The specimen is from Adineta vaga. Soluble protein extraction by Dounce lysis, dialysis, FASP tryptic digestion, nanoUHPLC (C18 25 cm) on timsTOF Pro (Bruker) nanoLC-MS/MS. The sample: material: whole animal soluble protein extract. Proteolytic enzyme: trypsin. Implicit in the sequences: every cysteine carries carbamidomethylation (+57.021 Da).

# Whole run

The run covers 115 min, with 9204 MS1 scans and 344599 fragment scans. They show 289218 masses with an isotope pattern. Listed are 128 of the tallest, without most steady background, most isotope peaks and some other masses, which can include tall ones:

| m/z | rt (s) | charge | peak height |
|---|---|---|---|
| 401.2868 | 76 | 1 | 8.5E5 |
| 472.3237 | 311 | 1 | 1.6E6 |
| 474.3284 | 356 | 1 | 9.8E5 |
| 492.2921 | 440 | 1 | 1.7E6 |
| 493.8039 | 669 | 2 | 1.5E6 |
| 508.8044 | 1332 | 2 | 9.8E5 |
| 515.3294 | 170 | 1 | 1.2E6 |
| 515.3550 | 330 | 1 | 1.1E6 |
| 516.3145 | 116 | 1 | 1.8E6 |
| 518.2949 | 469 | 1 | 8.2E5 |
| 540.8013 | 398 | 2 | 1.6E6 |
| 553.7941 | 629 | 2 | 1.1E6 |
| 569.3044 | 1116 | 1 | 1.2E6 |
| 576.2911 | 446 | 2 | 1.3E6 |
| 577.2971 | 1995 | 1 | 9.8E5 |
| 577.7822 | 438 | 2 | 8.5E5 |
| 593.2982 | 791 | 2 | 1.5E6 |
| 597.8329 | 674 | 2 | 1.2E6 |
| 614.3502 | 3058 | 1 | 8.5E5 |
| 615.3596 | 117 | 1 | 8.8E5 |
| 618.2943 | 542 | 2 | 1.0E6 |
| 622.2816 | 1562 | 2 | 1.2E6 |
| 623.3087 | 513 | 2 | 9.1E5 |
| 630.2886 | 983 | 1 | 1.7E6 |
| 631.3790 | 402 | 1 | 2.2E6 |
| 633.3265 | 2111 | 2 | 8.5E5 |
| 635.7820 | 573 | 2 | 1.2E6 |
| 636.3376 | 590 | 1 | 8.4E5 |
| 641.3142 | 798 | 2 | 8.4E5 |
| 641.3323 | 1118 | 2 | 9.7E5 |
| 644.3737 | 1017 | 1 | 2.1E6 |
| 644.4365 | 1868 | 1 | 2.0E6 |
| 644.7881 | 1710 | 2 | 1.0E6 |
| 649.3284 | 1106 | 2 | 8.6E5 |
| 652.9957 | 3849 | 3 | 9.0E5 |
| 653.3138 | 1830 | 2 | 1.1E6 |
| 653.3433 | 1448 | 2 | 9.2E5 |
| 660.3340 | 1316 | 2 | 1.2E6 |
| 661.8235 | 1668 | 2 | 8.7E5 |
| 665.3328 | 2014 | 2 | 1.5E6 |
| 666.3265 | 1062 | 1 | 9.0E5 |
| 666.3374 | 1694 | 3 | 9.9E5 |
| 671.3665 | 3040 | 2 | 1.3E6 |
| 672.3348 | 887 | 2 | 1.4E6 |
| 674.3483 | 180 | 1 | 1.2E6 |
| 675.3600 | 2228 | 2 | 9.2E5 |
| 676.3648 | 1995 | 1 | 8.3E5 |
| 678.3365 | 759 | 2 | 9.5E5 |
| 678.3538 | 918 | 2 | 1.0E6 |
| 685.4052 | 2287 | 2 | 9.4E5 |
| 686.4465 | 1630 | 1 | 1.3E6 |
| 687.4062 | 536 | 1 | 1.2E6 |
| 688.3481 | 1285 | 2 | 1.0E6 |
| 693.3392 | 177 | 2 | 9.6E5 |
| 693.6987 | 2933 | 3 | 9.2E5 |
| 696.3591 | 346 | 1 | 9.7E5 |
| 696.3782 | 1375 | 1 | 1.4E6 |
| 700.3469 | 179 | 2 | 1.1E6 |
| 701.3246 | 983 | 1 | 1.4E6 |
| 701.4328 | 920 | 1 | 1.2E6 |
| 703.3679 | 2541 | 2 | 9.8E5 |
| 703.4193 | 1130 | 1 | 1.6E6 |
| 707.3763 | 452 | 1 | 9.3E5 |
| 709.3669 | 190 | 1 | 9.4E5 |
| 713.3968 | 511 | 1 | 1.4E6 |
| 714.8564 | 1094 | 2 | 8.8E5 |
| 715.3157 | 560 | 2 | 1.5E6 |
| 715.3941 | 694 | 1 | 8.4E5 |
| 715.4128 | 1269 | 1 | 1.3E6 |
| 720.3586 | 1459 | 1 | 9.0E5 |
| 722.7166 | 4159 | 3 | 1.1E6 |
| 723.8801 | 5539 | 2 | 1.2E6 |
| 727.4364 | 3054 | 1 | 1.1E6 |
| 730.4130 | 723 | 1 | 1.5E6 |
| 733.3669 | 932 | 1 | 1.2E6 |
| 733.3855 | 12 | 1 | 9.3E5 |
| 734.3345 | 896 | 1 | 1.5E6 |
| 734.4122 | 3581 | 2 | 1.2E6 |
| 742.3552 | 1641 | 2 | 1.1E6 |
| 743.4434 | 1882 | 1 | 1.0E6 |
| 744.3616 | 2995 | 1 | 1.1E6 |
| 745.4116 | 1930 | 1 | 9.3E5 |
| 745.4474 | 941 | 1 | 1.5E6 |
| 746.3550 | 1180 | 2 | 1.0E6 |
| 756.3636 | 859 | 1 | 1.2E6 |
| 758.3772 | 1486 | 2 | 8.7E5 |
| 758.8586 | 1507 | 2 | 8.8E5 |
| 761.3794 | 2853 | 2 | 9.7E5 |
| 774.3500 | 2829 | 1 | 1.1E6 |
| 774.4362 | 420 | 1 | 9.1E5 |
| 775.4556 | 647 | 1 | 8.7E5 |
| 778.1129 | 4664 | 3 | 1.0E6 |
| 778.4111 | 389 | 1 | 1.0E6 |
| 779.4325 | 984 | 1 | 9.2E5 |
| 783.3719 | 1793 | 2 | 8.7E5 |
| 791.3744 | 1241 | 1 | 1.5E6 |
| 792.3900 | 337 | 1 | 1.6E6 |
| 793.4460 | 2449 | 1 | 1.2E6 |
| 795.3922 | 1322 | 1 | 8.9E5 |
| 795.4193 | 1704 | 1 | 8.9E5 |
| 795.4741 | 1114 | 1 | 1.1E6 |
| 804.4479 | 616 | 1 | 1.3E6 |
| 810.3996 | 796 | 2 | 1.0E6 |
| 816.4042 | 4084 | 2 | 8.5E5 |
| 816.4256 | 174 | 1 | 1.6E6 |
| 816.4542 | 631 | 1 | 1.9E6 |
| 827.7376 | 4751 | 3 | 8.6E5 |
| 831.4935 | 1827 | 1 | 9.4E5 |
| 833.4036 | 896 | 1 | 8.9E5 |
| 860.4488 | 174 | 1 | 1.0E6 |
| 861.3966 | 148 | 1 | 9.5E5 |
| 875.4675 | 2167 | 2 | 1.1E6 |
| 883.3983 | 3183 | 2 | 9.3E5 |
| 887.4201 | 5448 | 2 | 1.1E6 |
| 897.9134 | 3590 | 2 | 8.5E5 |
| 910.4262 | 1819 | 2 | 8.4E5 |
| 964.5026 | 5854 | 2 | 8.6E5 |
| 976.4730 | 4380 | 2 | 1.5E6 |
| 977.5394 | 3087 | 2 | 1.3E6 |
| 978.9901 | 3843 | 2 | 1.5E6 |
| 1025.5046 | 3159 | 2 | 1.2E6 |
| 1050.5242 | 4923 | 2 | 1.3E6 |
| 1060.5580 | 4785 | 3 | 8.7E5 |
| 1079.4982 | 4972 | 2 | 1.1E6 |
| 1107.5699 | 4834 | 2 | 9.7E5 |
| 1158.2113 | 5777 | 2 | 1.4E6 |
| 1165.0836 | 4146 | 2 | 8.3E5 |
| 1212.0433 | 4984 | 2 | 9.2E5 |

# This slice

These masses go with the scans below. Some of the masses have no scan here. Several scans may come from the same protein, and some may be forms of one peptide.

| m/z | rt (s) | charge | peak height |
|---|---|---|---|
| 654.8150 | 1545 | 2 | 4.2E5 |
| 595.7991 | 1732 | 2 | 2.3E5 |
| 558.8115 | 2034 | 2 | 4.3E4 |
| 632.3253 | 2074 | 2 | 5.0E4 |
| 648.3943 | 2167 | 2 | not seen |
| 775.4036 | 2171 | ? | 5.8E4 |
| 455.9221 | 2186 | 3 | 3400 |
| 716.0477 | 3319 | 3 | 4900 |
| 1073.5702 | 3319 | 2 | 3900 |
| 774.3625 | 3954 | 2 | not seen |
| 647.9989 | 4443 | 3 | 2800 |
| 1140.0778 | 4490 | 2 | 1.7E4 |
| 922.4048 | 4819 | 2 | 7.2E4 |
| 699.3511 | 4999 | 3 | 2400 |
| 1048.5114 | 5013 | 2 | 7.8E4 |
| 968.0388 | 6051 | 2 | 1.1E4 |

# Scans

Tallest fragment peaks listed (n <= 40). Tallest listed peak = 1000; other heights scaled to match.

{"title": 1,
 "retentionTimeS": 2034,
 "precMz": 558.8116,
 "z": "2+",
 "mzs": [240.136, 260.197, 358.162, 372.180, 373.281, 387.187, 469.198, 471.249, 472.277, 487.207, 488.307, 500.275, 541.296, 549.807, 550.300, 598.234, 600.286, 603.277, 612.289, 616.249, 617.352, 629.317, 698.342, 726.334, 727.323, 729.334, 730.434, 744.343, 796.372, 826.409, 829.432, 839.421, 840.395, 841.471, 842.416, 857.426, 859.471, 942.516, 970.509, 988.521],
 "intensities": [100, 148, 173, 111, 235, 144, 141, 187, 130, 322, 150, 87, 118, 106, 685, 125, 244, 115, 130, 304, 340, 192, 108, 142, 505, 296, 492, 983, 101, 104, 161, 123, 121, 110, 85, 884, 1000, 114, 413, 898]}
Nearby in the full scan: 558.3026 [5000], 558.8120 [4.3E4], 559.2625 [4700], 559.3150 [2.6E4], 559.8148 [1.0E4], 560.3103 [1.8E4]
Peptide call: KEEEEVIIK (0.95)
Source protein: ATPase AAA-type core domain-containing protein (VCS650_LOCUS7557, A0A813XNT9, Adineta steineri)
Fragment ions:
| m/z | ion |
|---|---|
| 240.14 | b2-H2O |
| 260.20 | y2 |
| 358.16 | internal EEV |
| 373.28 | y3 |
| 387.19 | b3 |
| 471.25 | internal EEVI |
| 487.21 | internal EEEV |
| 549.81 | precursor-H2O++ |
| 550.30 | precursor-NH3++ |
| 726.33 | b6-H2O |
| 730.43 | y6 |
| 744.34 | b6 |
| 829.43 | a7 |
| 839.42 | b7-H2O |
| 840.40 | b7-NH3 |
| 841.47 | y7-H2O |
| 857.43 | b7 |
| 859.47 | y7 |
| 942.52 | a8 |
| 970.51 | b8 |
| 988.52 | y8 |

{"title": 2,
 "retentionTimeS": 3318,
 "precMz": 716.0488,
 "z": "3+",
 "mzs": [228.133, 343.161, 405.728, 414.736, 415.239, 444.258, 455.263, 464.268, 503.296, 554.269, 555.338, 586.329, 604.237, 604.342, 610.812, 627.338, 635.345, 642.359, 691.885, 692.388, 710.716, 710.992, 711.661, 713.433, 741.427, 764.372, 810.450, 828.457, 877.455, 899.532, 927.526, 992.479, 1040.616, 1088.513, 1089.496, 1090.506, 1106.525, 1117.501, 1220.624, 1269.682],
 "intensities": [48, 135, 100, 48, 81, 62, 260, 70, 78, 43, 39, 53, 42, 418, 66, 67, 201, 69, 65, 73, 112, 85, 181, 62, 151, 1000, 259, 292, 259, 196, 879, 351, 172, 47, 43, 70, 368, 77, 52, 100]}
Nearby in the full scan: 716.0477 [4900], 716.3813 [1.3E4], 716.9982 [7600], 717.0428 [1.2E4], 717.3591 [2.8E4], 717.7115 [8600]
Peptide call: TSVRPTVSVINDLCTNTIR (0.99)
Source protein: Vacuolar protein sorting-associated protein 16 homolog (EDS130_LOCUS17386, A0A814KBC5, Adineta ricciae)
Fragment ions:
| m/z | ion |
|---|---|
| 228.13 | internal IN |
| 343.16 | internal IND |
| 405.73 | b8-H2O++ |
| 414.74 | b8++ |
| 444.26 | b4 |
| 455.26 | b9-H2O++ |
| 464.27 | b9++ |
| 503.30 | y4 |
| 586.33 | y5-H2O |
| 604.34 | y5 |
| 635.35 | b12++ |
| 642.36 | b6 |
| 691.89 | b13++ |
| 692.39 | b13++ isotope |
| 713.43 | a7 |
| 741.43 | b7 |
| 764.37 | y6 |
| 810.45 | b8-H2O |
| 828.46 | b8 |
| 877.46 | y7 |
| 899.53 | a9 |
| 927.53 | b9 |
| 992.48 | y8 |
| 1040.62 | b10 |
| 1088.51 | y9-H2O |
| 1089.50 | y9-NH3 |
| 1106.53 | y9 |
| 1269.68 | b12 |

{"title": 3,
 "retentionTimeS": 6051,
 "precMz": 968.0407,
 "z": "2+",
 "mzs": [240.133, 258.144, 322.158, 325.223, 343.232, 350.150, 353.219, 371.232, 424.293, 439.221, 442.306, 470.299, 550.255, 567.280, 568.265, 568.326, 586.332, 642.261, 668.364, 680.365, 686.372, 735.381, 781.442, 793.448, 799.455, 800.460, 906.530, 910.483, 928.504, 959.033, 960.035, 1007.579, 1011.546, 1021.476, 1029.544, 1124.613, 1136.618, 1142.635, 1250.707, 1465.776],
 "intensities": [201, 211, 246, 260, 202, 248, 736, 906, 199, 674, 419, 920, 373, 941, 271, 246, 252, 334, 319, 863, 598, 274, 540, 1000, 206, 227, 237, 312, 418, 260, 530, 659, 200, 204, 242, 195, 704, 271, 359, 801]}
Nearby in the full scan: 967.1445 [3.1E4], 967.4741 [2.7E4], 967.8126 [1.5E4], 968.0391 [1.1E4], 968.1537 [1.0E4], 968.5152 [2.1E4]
Peptide call: GLSLVDTLETLIIQYEK (0.99)
Source protein: Vacuolar protein sorting-associated protein 16 homolog (EDS130_LOCUS17386, A0A814KBC5, Adineta ricciae)
Fragment ions:
| m/z | ion |
|---|---|
| 240.13 | b3-H2O |
| 258.14 | b3 |
| 343.23 | a4 |
| 353.22 | b4-H2O |
| 371.23 | b4 |
| 439.22 | y3 |
| 442.31 | a5 |
| 470.30 | b5 |
| 550.26 | y4-NH3 |
| 567.28 | y4 |
| 668.36 | b7-H2O |
| 680.37 | y5 |
| 686.37 | b7 |
| 781.44 | b8-H2O |
| 793.45 | y6 |
| 799.46 | b8 |
| 906.53 | y7 |
| 910.48 | b9-H2O |
| 928.50 | b9 |
| 959.03 | precursor-H2O++ |
| 1007.58 | y8 |
| 1011.55 | b10-H2O |
| 1029.54 | b10 |
| 1124.61 | b11-H2O |
| 1136.62 | y9 |
| 1142.64 | b11 |
| 1465.78 | y12 |

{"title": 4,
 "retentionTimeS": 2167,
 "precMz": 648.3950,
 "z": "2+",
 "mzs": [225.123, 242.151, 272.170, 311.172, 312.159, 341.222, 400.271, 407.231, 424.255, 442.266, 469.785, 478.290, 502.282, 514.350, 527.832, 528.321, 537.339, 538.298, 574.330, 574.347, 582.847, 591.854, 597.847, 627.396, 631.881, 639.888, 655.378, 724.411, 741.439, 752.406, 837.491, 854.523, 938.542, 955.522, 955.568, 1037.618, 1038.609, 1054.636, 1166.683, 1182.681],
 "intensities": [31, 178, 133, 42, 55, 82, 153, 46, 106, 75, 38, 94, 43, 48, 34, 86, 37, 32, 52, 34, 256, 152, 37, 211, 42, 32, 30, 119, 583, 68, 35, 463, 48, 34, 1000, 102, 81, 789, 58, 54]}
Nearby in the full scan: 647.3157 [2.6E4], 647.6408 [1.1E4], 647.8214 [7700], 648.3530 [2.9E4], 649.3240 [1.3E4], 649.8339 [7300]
Peptide call: unidentified

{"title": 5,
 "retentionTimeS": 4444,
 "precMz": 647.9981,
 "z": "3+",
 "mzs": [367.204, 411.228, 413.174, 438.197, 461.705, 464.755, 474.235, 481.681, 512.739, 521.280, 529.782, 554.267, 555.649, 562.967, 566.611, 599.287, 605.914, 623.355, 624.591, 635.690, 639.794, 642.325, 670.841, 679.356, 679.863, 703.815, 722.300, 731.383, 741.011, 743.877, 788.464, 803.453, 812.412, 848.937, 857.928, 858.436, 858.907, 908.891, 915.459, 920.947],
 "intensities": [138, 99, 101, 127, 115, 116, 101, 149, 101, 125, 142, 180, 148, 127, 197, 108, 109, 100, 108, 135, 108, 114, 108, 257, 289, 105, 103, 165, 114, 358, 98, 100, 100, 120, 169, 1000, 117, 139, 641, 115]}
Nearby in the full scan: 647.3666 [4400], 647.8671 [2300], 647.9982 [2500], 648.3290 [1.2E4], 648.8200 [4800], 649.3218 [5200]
Peptide call: none found

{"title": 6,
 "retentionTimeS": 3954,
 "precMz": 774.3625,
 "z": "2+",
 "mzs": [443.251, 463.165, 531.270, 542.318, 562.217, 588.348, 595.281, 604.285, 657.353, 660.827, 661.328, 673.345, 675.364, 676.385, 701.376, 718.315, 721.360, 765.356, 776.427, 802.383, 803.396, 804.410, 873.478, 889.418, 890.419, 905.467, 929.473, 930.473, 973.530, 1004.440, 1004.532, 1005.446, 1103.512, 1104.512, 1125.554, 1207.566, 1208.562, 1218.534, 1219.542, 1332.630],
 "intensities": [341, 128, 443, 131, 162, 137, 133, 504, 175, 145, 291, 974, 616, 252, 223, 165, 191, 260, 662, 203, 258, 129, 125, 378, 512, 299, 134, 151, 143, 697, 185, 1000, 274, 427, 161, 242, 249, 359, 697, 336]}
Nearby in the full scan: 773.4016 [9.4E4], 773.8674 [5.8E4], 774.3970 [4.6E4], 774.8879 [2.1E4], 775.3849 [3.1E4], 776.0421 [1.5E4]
Peptide call: QMYGYGFGLPVCR (0.90)
Source protein: Protein-serine/threonine kinase (KXQ929_LOCUS23492, A0A819FT98, Adineta steineri)
Fragment ions:
| m/z | ion |
|---|---|
| 463.17 | b4-NH3 |
| 531.27 | y4 |
| 701.38 | y6 |
| 765.36 | precursor-H2O++ |
| 905.47 | y8 |
| 1125.55 | y10 |
Likely interfering peptide: TLLDVDSEPWNTR/2 at m/z 773.38, with b4 443.25, b5 542.32, y5 673.35, y6 802.38, y7 889.42, y8 1004.44, y9 1103.51, y10 1218.53

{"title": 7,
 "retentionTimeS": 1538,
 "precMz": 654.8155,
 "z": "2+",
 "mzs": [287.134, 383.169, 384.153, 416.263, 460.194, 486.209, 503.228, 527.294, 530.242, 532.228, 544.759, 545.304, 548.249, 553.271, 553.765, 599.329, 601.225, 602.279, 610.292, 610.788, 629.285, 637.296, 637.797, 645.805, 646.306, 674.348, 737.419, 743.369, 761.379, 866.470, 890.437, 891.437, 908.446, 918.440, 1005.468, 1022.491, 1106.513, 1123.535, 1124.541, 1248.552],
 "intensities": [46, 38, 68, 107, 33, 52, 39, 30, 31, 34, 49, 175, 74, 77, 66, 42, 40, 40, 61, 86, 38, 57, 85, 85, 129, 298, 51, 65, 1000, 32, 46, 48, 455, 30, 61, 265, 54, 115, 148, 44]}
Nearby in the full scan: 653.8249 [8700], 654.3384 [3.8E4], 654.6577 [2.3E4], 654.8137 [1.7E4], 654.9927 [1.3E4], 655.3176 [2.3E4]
Peptide call: ANTNFSEEQIR (0.75)
Fragment ions:
| m/z | ion |
|---|---|
| 287.13 | b3 |
| 383.17 | b4-H2O |
| 384.15 | b4-NH3 |
| 416.26 | y3 |
| 527.29 | y4-H2O |
| 530.24 | b5-H2O |
| 545.30 | y4 |
| 548.25 | b5 |
| 553.27 | y9-H2O++ |
| 553.77 | y9-NH3++ |
| 610.29 | y10-H2O++ |
| 610.79 | y10-NH3++ |
| 645.81 | precursor-H2O++ |
| 646.31 | precursor-NH3++ |
| 674.35 | y5 |
| 743.37 | y6-H2O |
| 761.38 | y6 |
| 890.44 | y7-H2O |
| 891.44 | y7-H2O isotope |
| 908.45 | y7 |
| 1005.47 | y8-NH3 |
| 1022.49 | y8 |
| 1106.51 | y9-NH3 |
| 1123.54 | y9 |
| 1124.54 | y9 isotope |

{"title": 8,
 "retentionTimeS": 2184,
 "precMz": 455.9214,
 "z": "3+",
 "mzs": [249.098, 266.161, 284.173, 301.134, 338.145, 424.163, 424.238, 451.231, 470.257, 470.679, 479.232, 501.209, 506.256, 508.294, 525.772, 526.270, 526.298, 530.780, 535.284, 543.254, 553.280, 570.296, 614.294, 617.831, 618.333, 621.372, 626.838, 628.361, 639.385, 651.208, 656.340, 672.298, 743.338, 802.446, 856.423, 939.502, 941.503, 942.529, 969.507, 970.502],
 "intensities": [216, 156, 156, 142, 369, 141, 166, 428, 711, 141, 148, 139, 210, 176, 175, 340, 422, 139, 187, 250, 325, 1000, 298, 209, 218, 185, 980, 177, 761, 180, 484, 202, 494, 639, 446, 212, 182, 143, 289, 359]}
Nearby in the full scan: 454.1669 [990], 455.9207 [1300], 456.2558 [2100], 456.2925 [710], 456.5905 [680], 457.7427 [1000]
Peptide call: LLAEHYLELHK (0.99)
Source protein: Protein-serine/threonine kinase (KXQ929_LOCUS23492, A0A819FT98, Adineta steineri)
Fragment ions:
| m/z | ion |
|---|---|
| 266.16 | y2-H2O |
| 284.17 | y2 |
| 338.15 | internal AEH |
| 451.23 | internal LAEH |
| 470.26 | y7++ |
| 501.21 | internal AEHY |
| 508.29 | y4-H2O |
| 525.77 | y8-H2O++ |
| 526.27 | y8-NH3++ |
| 526.30 | y4 |
| 543.25 | internal EHYL |
| 570.30 | y9++ |
| 617.83 | y10-H2O++ |
| 618.33 | y10-H2O++ isotope |
| 621.37 | y5-H2O |
| 626.84 | y10++ |
| 639.39 | y5 |
| 802.45 | y6 |
| 939.50 | y7 |
| 941.50 | a8 |
| 969.51 | b8 |

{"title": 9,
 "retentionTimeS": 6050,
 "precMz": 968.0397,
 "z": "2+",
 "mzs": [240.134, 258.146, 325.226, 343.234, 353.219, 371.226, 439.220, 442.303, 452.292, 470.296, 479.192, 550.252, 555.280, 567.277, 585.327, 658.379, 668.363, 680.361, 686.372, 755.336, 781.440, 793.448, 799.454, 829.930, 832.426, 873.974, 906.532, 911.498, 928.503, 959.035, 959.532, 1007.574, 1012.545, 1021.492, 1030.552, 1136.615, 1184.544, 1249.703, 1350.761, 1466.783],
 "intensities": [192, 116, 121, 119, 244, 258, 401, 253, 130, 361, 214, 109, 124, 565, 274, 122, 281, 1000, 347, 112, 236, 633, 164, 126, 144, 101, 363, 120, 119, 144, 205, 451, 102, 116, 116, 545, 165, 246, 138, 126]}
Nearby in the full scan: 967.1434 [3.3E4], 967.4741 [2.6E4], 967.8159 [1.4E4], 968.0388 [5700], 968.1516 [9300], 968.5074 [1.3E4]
The same precursor as scan 3 and at about the same time. Recurring here: that scan's b9, y3, y4, y5, y6, y7, y8 and y9.
Peptide call: GLSLVDTLETLIIQYEK (0.99)
Source protein: Vacuolar protein sorting-associated protein 16 homolog (EDS130_LOCUS17386, A0A814KBC5, Adineta ricciae)
Fragment ions:
| m/z | ion |
|---|---|
| 240.13 | b3-H2O |
| 258.15 | b3 |
| 343.23 | a4 |
| 353.22 | b4-H2O |
| 371.23 | b4 |
| 439.22 | y3 |
| 442.30 | a5 |
| 452.29 | b5-H2O |
| 470.30 | b5 |
| 550.25 | y4-NH3 |
| 567.28 | y4 |
| 585.33 | b6 |
| 658.38 | a7 |
| 668.36 | b7-H2O |
| 680.36 | y5 |
| 686.37 | b7 |
| 781.44 | b8-H2O |
| 793.45 | y6 |
| 799.45 | b8 |
| 873.97 | y15-H2O++ |
| 906.53 | y7 |
| 928.50 | b9 |
| 959.04 | precursor-H2O++ |
| 959.53 | precursor-NH3++ |
| 1007.57 | y8 |
| 1136.62 | y9 |
| 1249.70 | y10 |
| 1350.76 | y11 |

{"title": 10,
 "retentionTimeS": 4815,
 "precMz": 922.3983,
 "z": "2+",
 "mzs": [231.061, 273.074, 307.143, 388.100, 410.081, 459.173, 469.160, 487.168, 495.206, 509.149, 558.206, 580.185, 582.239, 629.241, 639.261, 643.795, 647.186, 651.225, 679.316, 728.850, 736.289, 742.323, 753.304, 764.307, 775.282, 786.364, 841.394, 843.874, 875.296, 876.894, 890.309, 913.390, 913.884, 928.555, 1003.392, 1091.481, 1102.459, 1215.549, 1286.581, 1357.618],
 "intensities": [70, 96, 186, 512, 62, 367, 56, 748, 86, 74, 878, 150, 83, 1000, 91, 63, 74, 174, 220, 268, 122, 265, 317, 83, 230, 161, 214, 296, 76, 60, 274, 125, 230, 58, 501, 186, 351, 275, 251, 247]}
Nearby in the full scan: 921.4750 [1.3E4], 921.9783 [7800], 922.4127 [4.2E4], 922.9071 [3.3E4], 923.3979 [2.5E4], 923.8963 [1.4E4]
Peptide call: no reliable match

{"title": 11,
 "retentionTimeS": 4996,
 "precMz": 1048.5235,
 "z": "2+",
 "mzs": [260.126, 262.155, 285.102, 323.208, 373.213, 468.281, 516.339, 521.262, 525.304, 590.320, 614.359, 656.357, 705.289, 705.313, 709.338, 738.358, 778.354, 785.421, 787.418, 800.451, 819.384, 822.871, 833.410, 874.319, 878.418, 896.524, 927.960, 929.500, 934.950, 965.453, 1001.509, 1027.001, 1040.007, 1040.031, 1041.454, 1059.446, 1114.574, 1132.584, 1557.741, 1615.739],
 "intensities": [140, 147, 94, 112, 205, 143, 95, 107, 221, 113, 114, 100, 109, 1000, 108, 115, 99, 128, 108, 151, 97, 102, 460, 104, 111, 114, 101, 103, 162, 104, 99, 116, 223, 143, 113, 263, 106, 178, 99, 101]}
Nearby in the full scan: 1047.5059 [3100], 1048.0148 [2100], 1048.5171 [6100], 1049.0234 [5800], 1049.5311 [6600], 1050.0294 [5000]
Peptide call: NLLLSDEFSIMKPWCSR (0.99)
Source protein: Phosphoinositide phospholipase C (EDS130_LOCUS15109, A0A814H7R8, Adineta ricciae)
Fragment ions:
| m/z | ion |
|---|---|
| 262.16 | y2 |
| 323.21 | b3-H2O |
| 656.36 | b6 |
| 705.31 | y5 |
| 778.35 | y12++ |
| 833.41 | y6 |
| 878.42 | y14++ |
| 934.95 | y15++ |
| 1001.51 | b9-H2O |
| 1040.01 | precursor-NH3++ |
| 1114.57 | b10-H2O |
| 1132.58 | b10 |

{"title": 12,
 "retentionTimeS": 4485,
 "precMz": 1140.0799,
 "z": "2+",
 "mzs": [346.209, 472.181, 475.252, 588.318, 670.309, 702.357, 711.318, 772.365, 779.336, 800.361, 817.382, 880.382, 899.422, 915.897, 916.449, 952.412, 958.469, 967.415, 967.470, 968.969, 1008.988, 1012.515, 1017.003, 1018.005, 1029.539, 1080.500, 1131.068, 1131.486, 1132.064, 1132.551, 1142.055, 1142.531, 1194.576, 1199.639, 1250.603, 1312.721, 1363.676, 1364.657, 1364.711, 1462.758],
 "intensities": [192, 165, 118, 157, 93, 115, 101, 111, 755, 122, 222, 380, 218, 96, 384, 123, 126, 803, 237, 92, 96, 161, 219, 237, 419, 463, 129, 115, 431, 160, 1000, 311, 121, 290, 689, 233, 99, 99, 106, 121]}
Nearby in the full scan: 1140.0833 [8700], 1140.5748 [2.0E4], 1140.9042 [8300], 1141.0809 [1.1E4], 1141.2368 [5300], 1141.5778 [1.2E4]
Peptide call: FVVQNNDVIGLLSTGCSEAQK (0.99)
Source protein: Protein-serine/threonine kinase (KXQ929_LOCUS23492, A0A819FT98, Adineta steineri)
Fragment ions:
| m/z | ion |
|---|---|
| 346.21 | b3 |
| 472.18 | internal QNND |
| 475.25 | y4 |
| 588.32 | b5 |
| 702.36 | b6 |
| 779.34 | y7 |
| 800.36 | b7-NH3 |
| 817.38 | b7 |
| 880.38 | y8 |
| 899.42 | b8-NH3 |
| 916.45 | b8 |
| 958.47 | y18-H2O++ |
| 967.42 | y9 |
| 967.47 | y18++ |
| 1012.52 | b9-NH3 |
| 1017.00 | y19++ |
| 1029.54 | b9 |
| 1080.50 | y10 |
| 1131.07 | precursor-H2O++ |
| 1199.64 | b11 |
| 1250.60 | y12 |
| 1312.72 | b12 |
| 1363.68 | y13 |
| 1462.76 | y14 |

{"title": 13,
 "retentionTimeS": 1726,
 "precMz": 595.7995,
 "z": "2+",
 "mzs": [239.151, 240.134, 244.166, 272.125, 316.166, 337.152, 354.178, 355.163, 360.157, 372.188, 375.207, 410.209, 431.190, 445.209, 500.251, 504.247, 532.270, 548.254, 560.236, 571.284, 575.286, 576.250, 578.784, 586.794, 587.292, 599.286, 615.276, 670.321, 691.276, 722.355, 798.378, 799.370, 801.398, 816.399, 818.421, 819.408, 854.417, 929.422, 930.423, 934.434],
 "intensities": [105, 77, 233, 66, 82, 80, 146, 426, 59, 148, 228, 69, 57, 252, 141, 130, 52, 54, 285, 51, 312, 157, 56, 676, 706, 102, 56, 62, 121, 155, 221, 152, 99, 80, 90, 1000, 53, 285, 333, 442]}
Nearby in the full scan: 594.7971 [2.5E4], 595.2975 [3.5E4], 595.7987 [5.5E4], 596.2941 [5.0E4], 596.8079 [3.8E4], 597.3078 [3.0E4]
Peptide call: no confident match

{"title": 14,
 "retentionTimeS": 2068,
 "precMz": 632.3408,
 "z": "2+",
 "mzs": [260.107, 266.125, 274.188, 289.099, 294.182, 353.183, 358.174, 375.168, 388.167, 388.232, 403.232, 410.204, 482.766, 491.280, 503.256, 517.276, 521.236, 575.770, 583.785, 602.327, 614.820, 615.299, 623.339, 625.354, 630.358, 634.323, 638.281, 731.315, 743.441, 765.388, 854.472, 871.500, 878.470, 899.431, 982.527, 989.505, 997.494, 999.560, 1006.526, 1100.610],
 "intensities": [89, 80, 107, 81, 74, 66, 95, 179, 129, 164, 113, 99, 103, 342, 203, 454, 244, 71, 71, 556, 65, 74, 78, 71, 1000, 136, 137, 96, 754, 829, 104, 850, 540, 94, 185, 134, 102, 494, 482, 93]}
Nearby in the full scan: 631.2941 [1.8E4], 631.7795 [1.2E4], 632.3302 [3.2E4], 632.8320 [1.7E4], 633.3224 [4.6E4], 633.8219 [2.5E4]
Peptide call: YTQQIINEVR (0.99)
Source protein: MICOS complex subunit MIC13 (OKA104_LOCUS16014, A0A818YZR9, Adineta steineri)
Fragment ions:
| m/z | ion |
|---|---|
| 274.19 | y2 |
| 358.17 | internal TQQ |
| 375.17 | b3-H2O |
| 403.23 | y3 |
| 491.28 | y8-H2O++ |
| 517.28 | y4 |
| 521.24 | b4 |
| 623.34 | precursor-H2O++ |
| 630.36 | y5 |
| 634.32 | b5 |
| 743.44 | y6 |
| 854.47 | y7-NH3 |
| 871.50 | y7 |
| 982.53 | y8-NH3 |
| 999.56 | y8 |
| 1100.61 | y9 |

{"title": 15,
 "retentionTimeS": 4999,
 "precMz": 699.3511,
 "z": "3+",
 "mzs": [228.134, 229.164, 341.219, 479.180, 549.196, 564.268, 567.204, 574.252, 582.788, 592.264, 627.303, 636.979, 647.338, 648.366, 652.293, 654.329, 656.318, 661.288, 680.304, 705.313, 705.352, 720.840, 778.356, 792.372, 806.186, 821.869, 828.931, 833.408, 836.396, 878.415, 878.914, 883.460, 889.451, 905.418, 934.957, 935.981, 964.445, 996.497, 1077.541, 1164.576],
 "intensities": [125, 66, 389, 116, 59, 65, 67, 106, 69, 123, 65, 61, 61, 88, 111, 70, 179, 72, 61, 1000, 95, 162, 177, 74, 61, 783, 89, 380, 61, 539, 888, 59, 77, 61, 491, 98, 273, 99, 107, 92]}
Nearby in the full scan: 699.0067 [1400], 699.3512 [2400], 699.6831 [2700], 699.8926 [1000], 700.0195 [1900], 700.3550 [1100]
The same neutral mass as scan 11, at another charge and at about the same time. The peaks in common include that scan's y5, y6, y12++, y14++ and y15++.
Peptide call: NLLLSDEFSIMKPWCSR (0.99)
Source protein: Phosphoinositide phospholipase C (EDS130_LOCUS15109, A0A814H7R8, Adineta ricciae)
Fragment ions:
| m/z | ion |
|---|---|
| 228.13 | b2 |
| 341.22 | b3 |
| 479.18 | internal SDEF |
| 582.79 | y9++ |
| 656.32 | y10++ |
| 705.31 | y5 |
| 720.84 | y11++ |
| 778.36 | y12++ |
| 821.87 | y13++ |
| 828.93 | b14-H2O++ |
| 833.41 | y6 |
| 878.42 | y14++ |
| 878.91 | y14++ isotope |
| 934.96 | y15++ |
| 964.45 | y7 |
| 1077.54 | y8 |
| 1164.58 | y9 |

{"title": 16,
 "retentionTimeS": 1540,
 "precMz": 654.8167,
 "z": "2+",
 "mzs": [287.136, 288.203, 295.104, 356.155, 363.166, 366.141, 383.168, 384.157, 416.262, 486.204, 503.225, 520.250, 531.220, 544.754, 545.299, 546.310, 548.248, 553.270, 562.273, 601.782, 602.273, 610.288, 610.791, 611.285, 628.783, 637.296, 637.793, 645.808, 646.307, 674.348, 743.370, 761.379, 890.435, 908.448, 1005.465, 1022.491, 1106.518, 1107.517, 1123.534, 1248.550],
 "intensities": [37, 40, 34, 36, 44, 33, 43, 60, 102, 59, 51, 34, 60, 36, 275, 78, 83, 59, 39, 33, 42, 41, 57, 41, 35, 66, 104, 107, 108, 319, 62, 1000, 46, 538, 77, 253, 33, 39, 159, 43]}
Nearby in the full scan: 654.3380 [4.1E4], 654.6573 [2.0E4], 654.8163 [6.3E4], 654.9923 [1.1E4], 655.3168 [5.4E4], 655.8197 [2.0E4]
Peptide call: ANTNFSEEQIR (0.75)
Fragment ions:
| m/z | ion |
|---|---|
| 287.14 | b3 |
| 288.20 | y2 |
| 363.17 | internal TNF |
| 383.17 | b4-H2O |
| 416.26 | y3 |
| 520.25 | a5 |
| 531.22 | b5-NH3 |
| 548.25 | b5 |
| 553.27 | y9-H2O++ |
| 562.27 | y9++ |
| 610.29 | y10-H2O++ |
| 610.79 | y10-H2O++ isotope |
| 645.81 | precursor-H2O++ |
| 646.31 | precursor-NH3++ |
| 674.35 | y5 |
| 743.37 | y6-H2O |
| 761.38 | y6 |
| 890.44 | y7-H2O |
| 908.45 | y7 |
| 1005.47 | y8-NH3 |
| 1022.49 | y8 |
| 1106.52 | y9-NH3 |
| 1107.52 | y9-NH3 isotope |
| 1123.53 | y9 |

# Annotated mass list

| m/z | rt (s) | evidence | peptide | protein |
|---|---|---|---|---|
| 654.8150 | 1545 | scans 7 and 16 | ANTNFSEEQIR (uncertain) | - |
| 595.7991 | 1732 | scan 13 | not assigned | - |
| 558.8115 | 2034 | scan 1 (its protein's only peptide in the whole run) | KEEEEVIIK | ATPase AAA-type core domain-containing protein (A0A813XNT9) (rests on one peptide) |
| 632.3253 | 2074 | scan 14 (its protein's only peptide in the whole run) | YTQQIINEVR | MICOS complex subunit MIC13 (A0A818YZR9) (rests on one peptide) |
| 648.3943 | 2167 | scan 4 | not assigned | - |
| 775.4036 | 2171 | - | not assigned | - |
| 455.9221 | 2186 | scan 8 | LLAEHYLELHK | Protein-serine/threonine kinase (A0A819FT98) |
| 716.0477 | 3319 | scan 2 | TSVRPTVSVINDLCTNTIR | Vacuolar protein sorting-associated protein 16 homolog (A0A814KBC5) |
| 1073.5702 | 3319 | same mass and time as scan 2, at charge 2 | TSVRPTVSVINDLCTNTIR | Vacuolar protein sorting-associated protein 16 homolog (A0A814KBC5) |
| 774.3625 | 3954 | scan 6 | QMYGYGFGLPVCR | Protein-serine/threonine kinase (A0A819FT98) |
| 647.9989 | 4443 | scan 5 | not assigned | - |
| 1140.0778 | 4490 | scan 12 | FVVQNNDVIGLLSTGCSEAQK | Protein-serine/threonine kinase (A0A819FT98) |
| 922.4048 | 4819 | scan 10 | not assigned | - |
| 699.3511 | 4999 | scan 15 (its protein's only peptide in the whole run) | NLLLSDEFSIMKPWCSR | Phosphoinositide phospholipase C (A0A814H7R8) (rests on one peptide) |
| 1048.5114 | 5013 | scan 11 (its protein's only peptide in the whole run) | NLLLSDEFSIMKPWCSR | Phosphoinositide phospholipase C (A0A814H7R8) (rests on one peptide) |
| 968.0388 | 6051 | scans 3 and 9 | GLSLVDTLETLIIQYEK | Vacuolar protein sorting-associated protein 16 homolog (A0A814KBC5) |

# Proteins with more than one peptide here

- Scans 2, 3 and 9: 2 peptides of Vacuolar protein sorting-associated protein 16 homolog (EDS130_LOCUS17386, A0A814KBC5, Adineta ricciae). These scans cover residues 445-463 and 740-756 of its 909 residues.
- Scans 6, 8 and 12: 3 peptides of Protein-serine/threonine kinase (KXQ929_LOCUS23492, A0A819FT98, Adineta steineri). These scans cover residues 141-161, 185-195 and 364-376 of its 414 residues.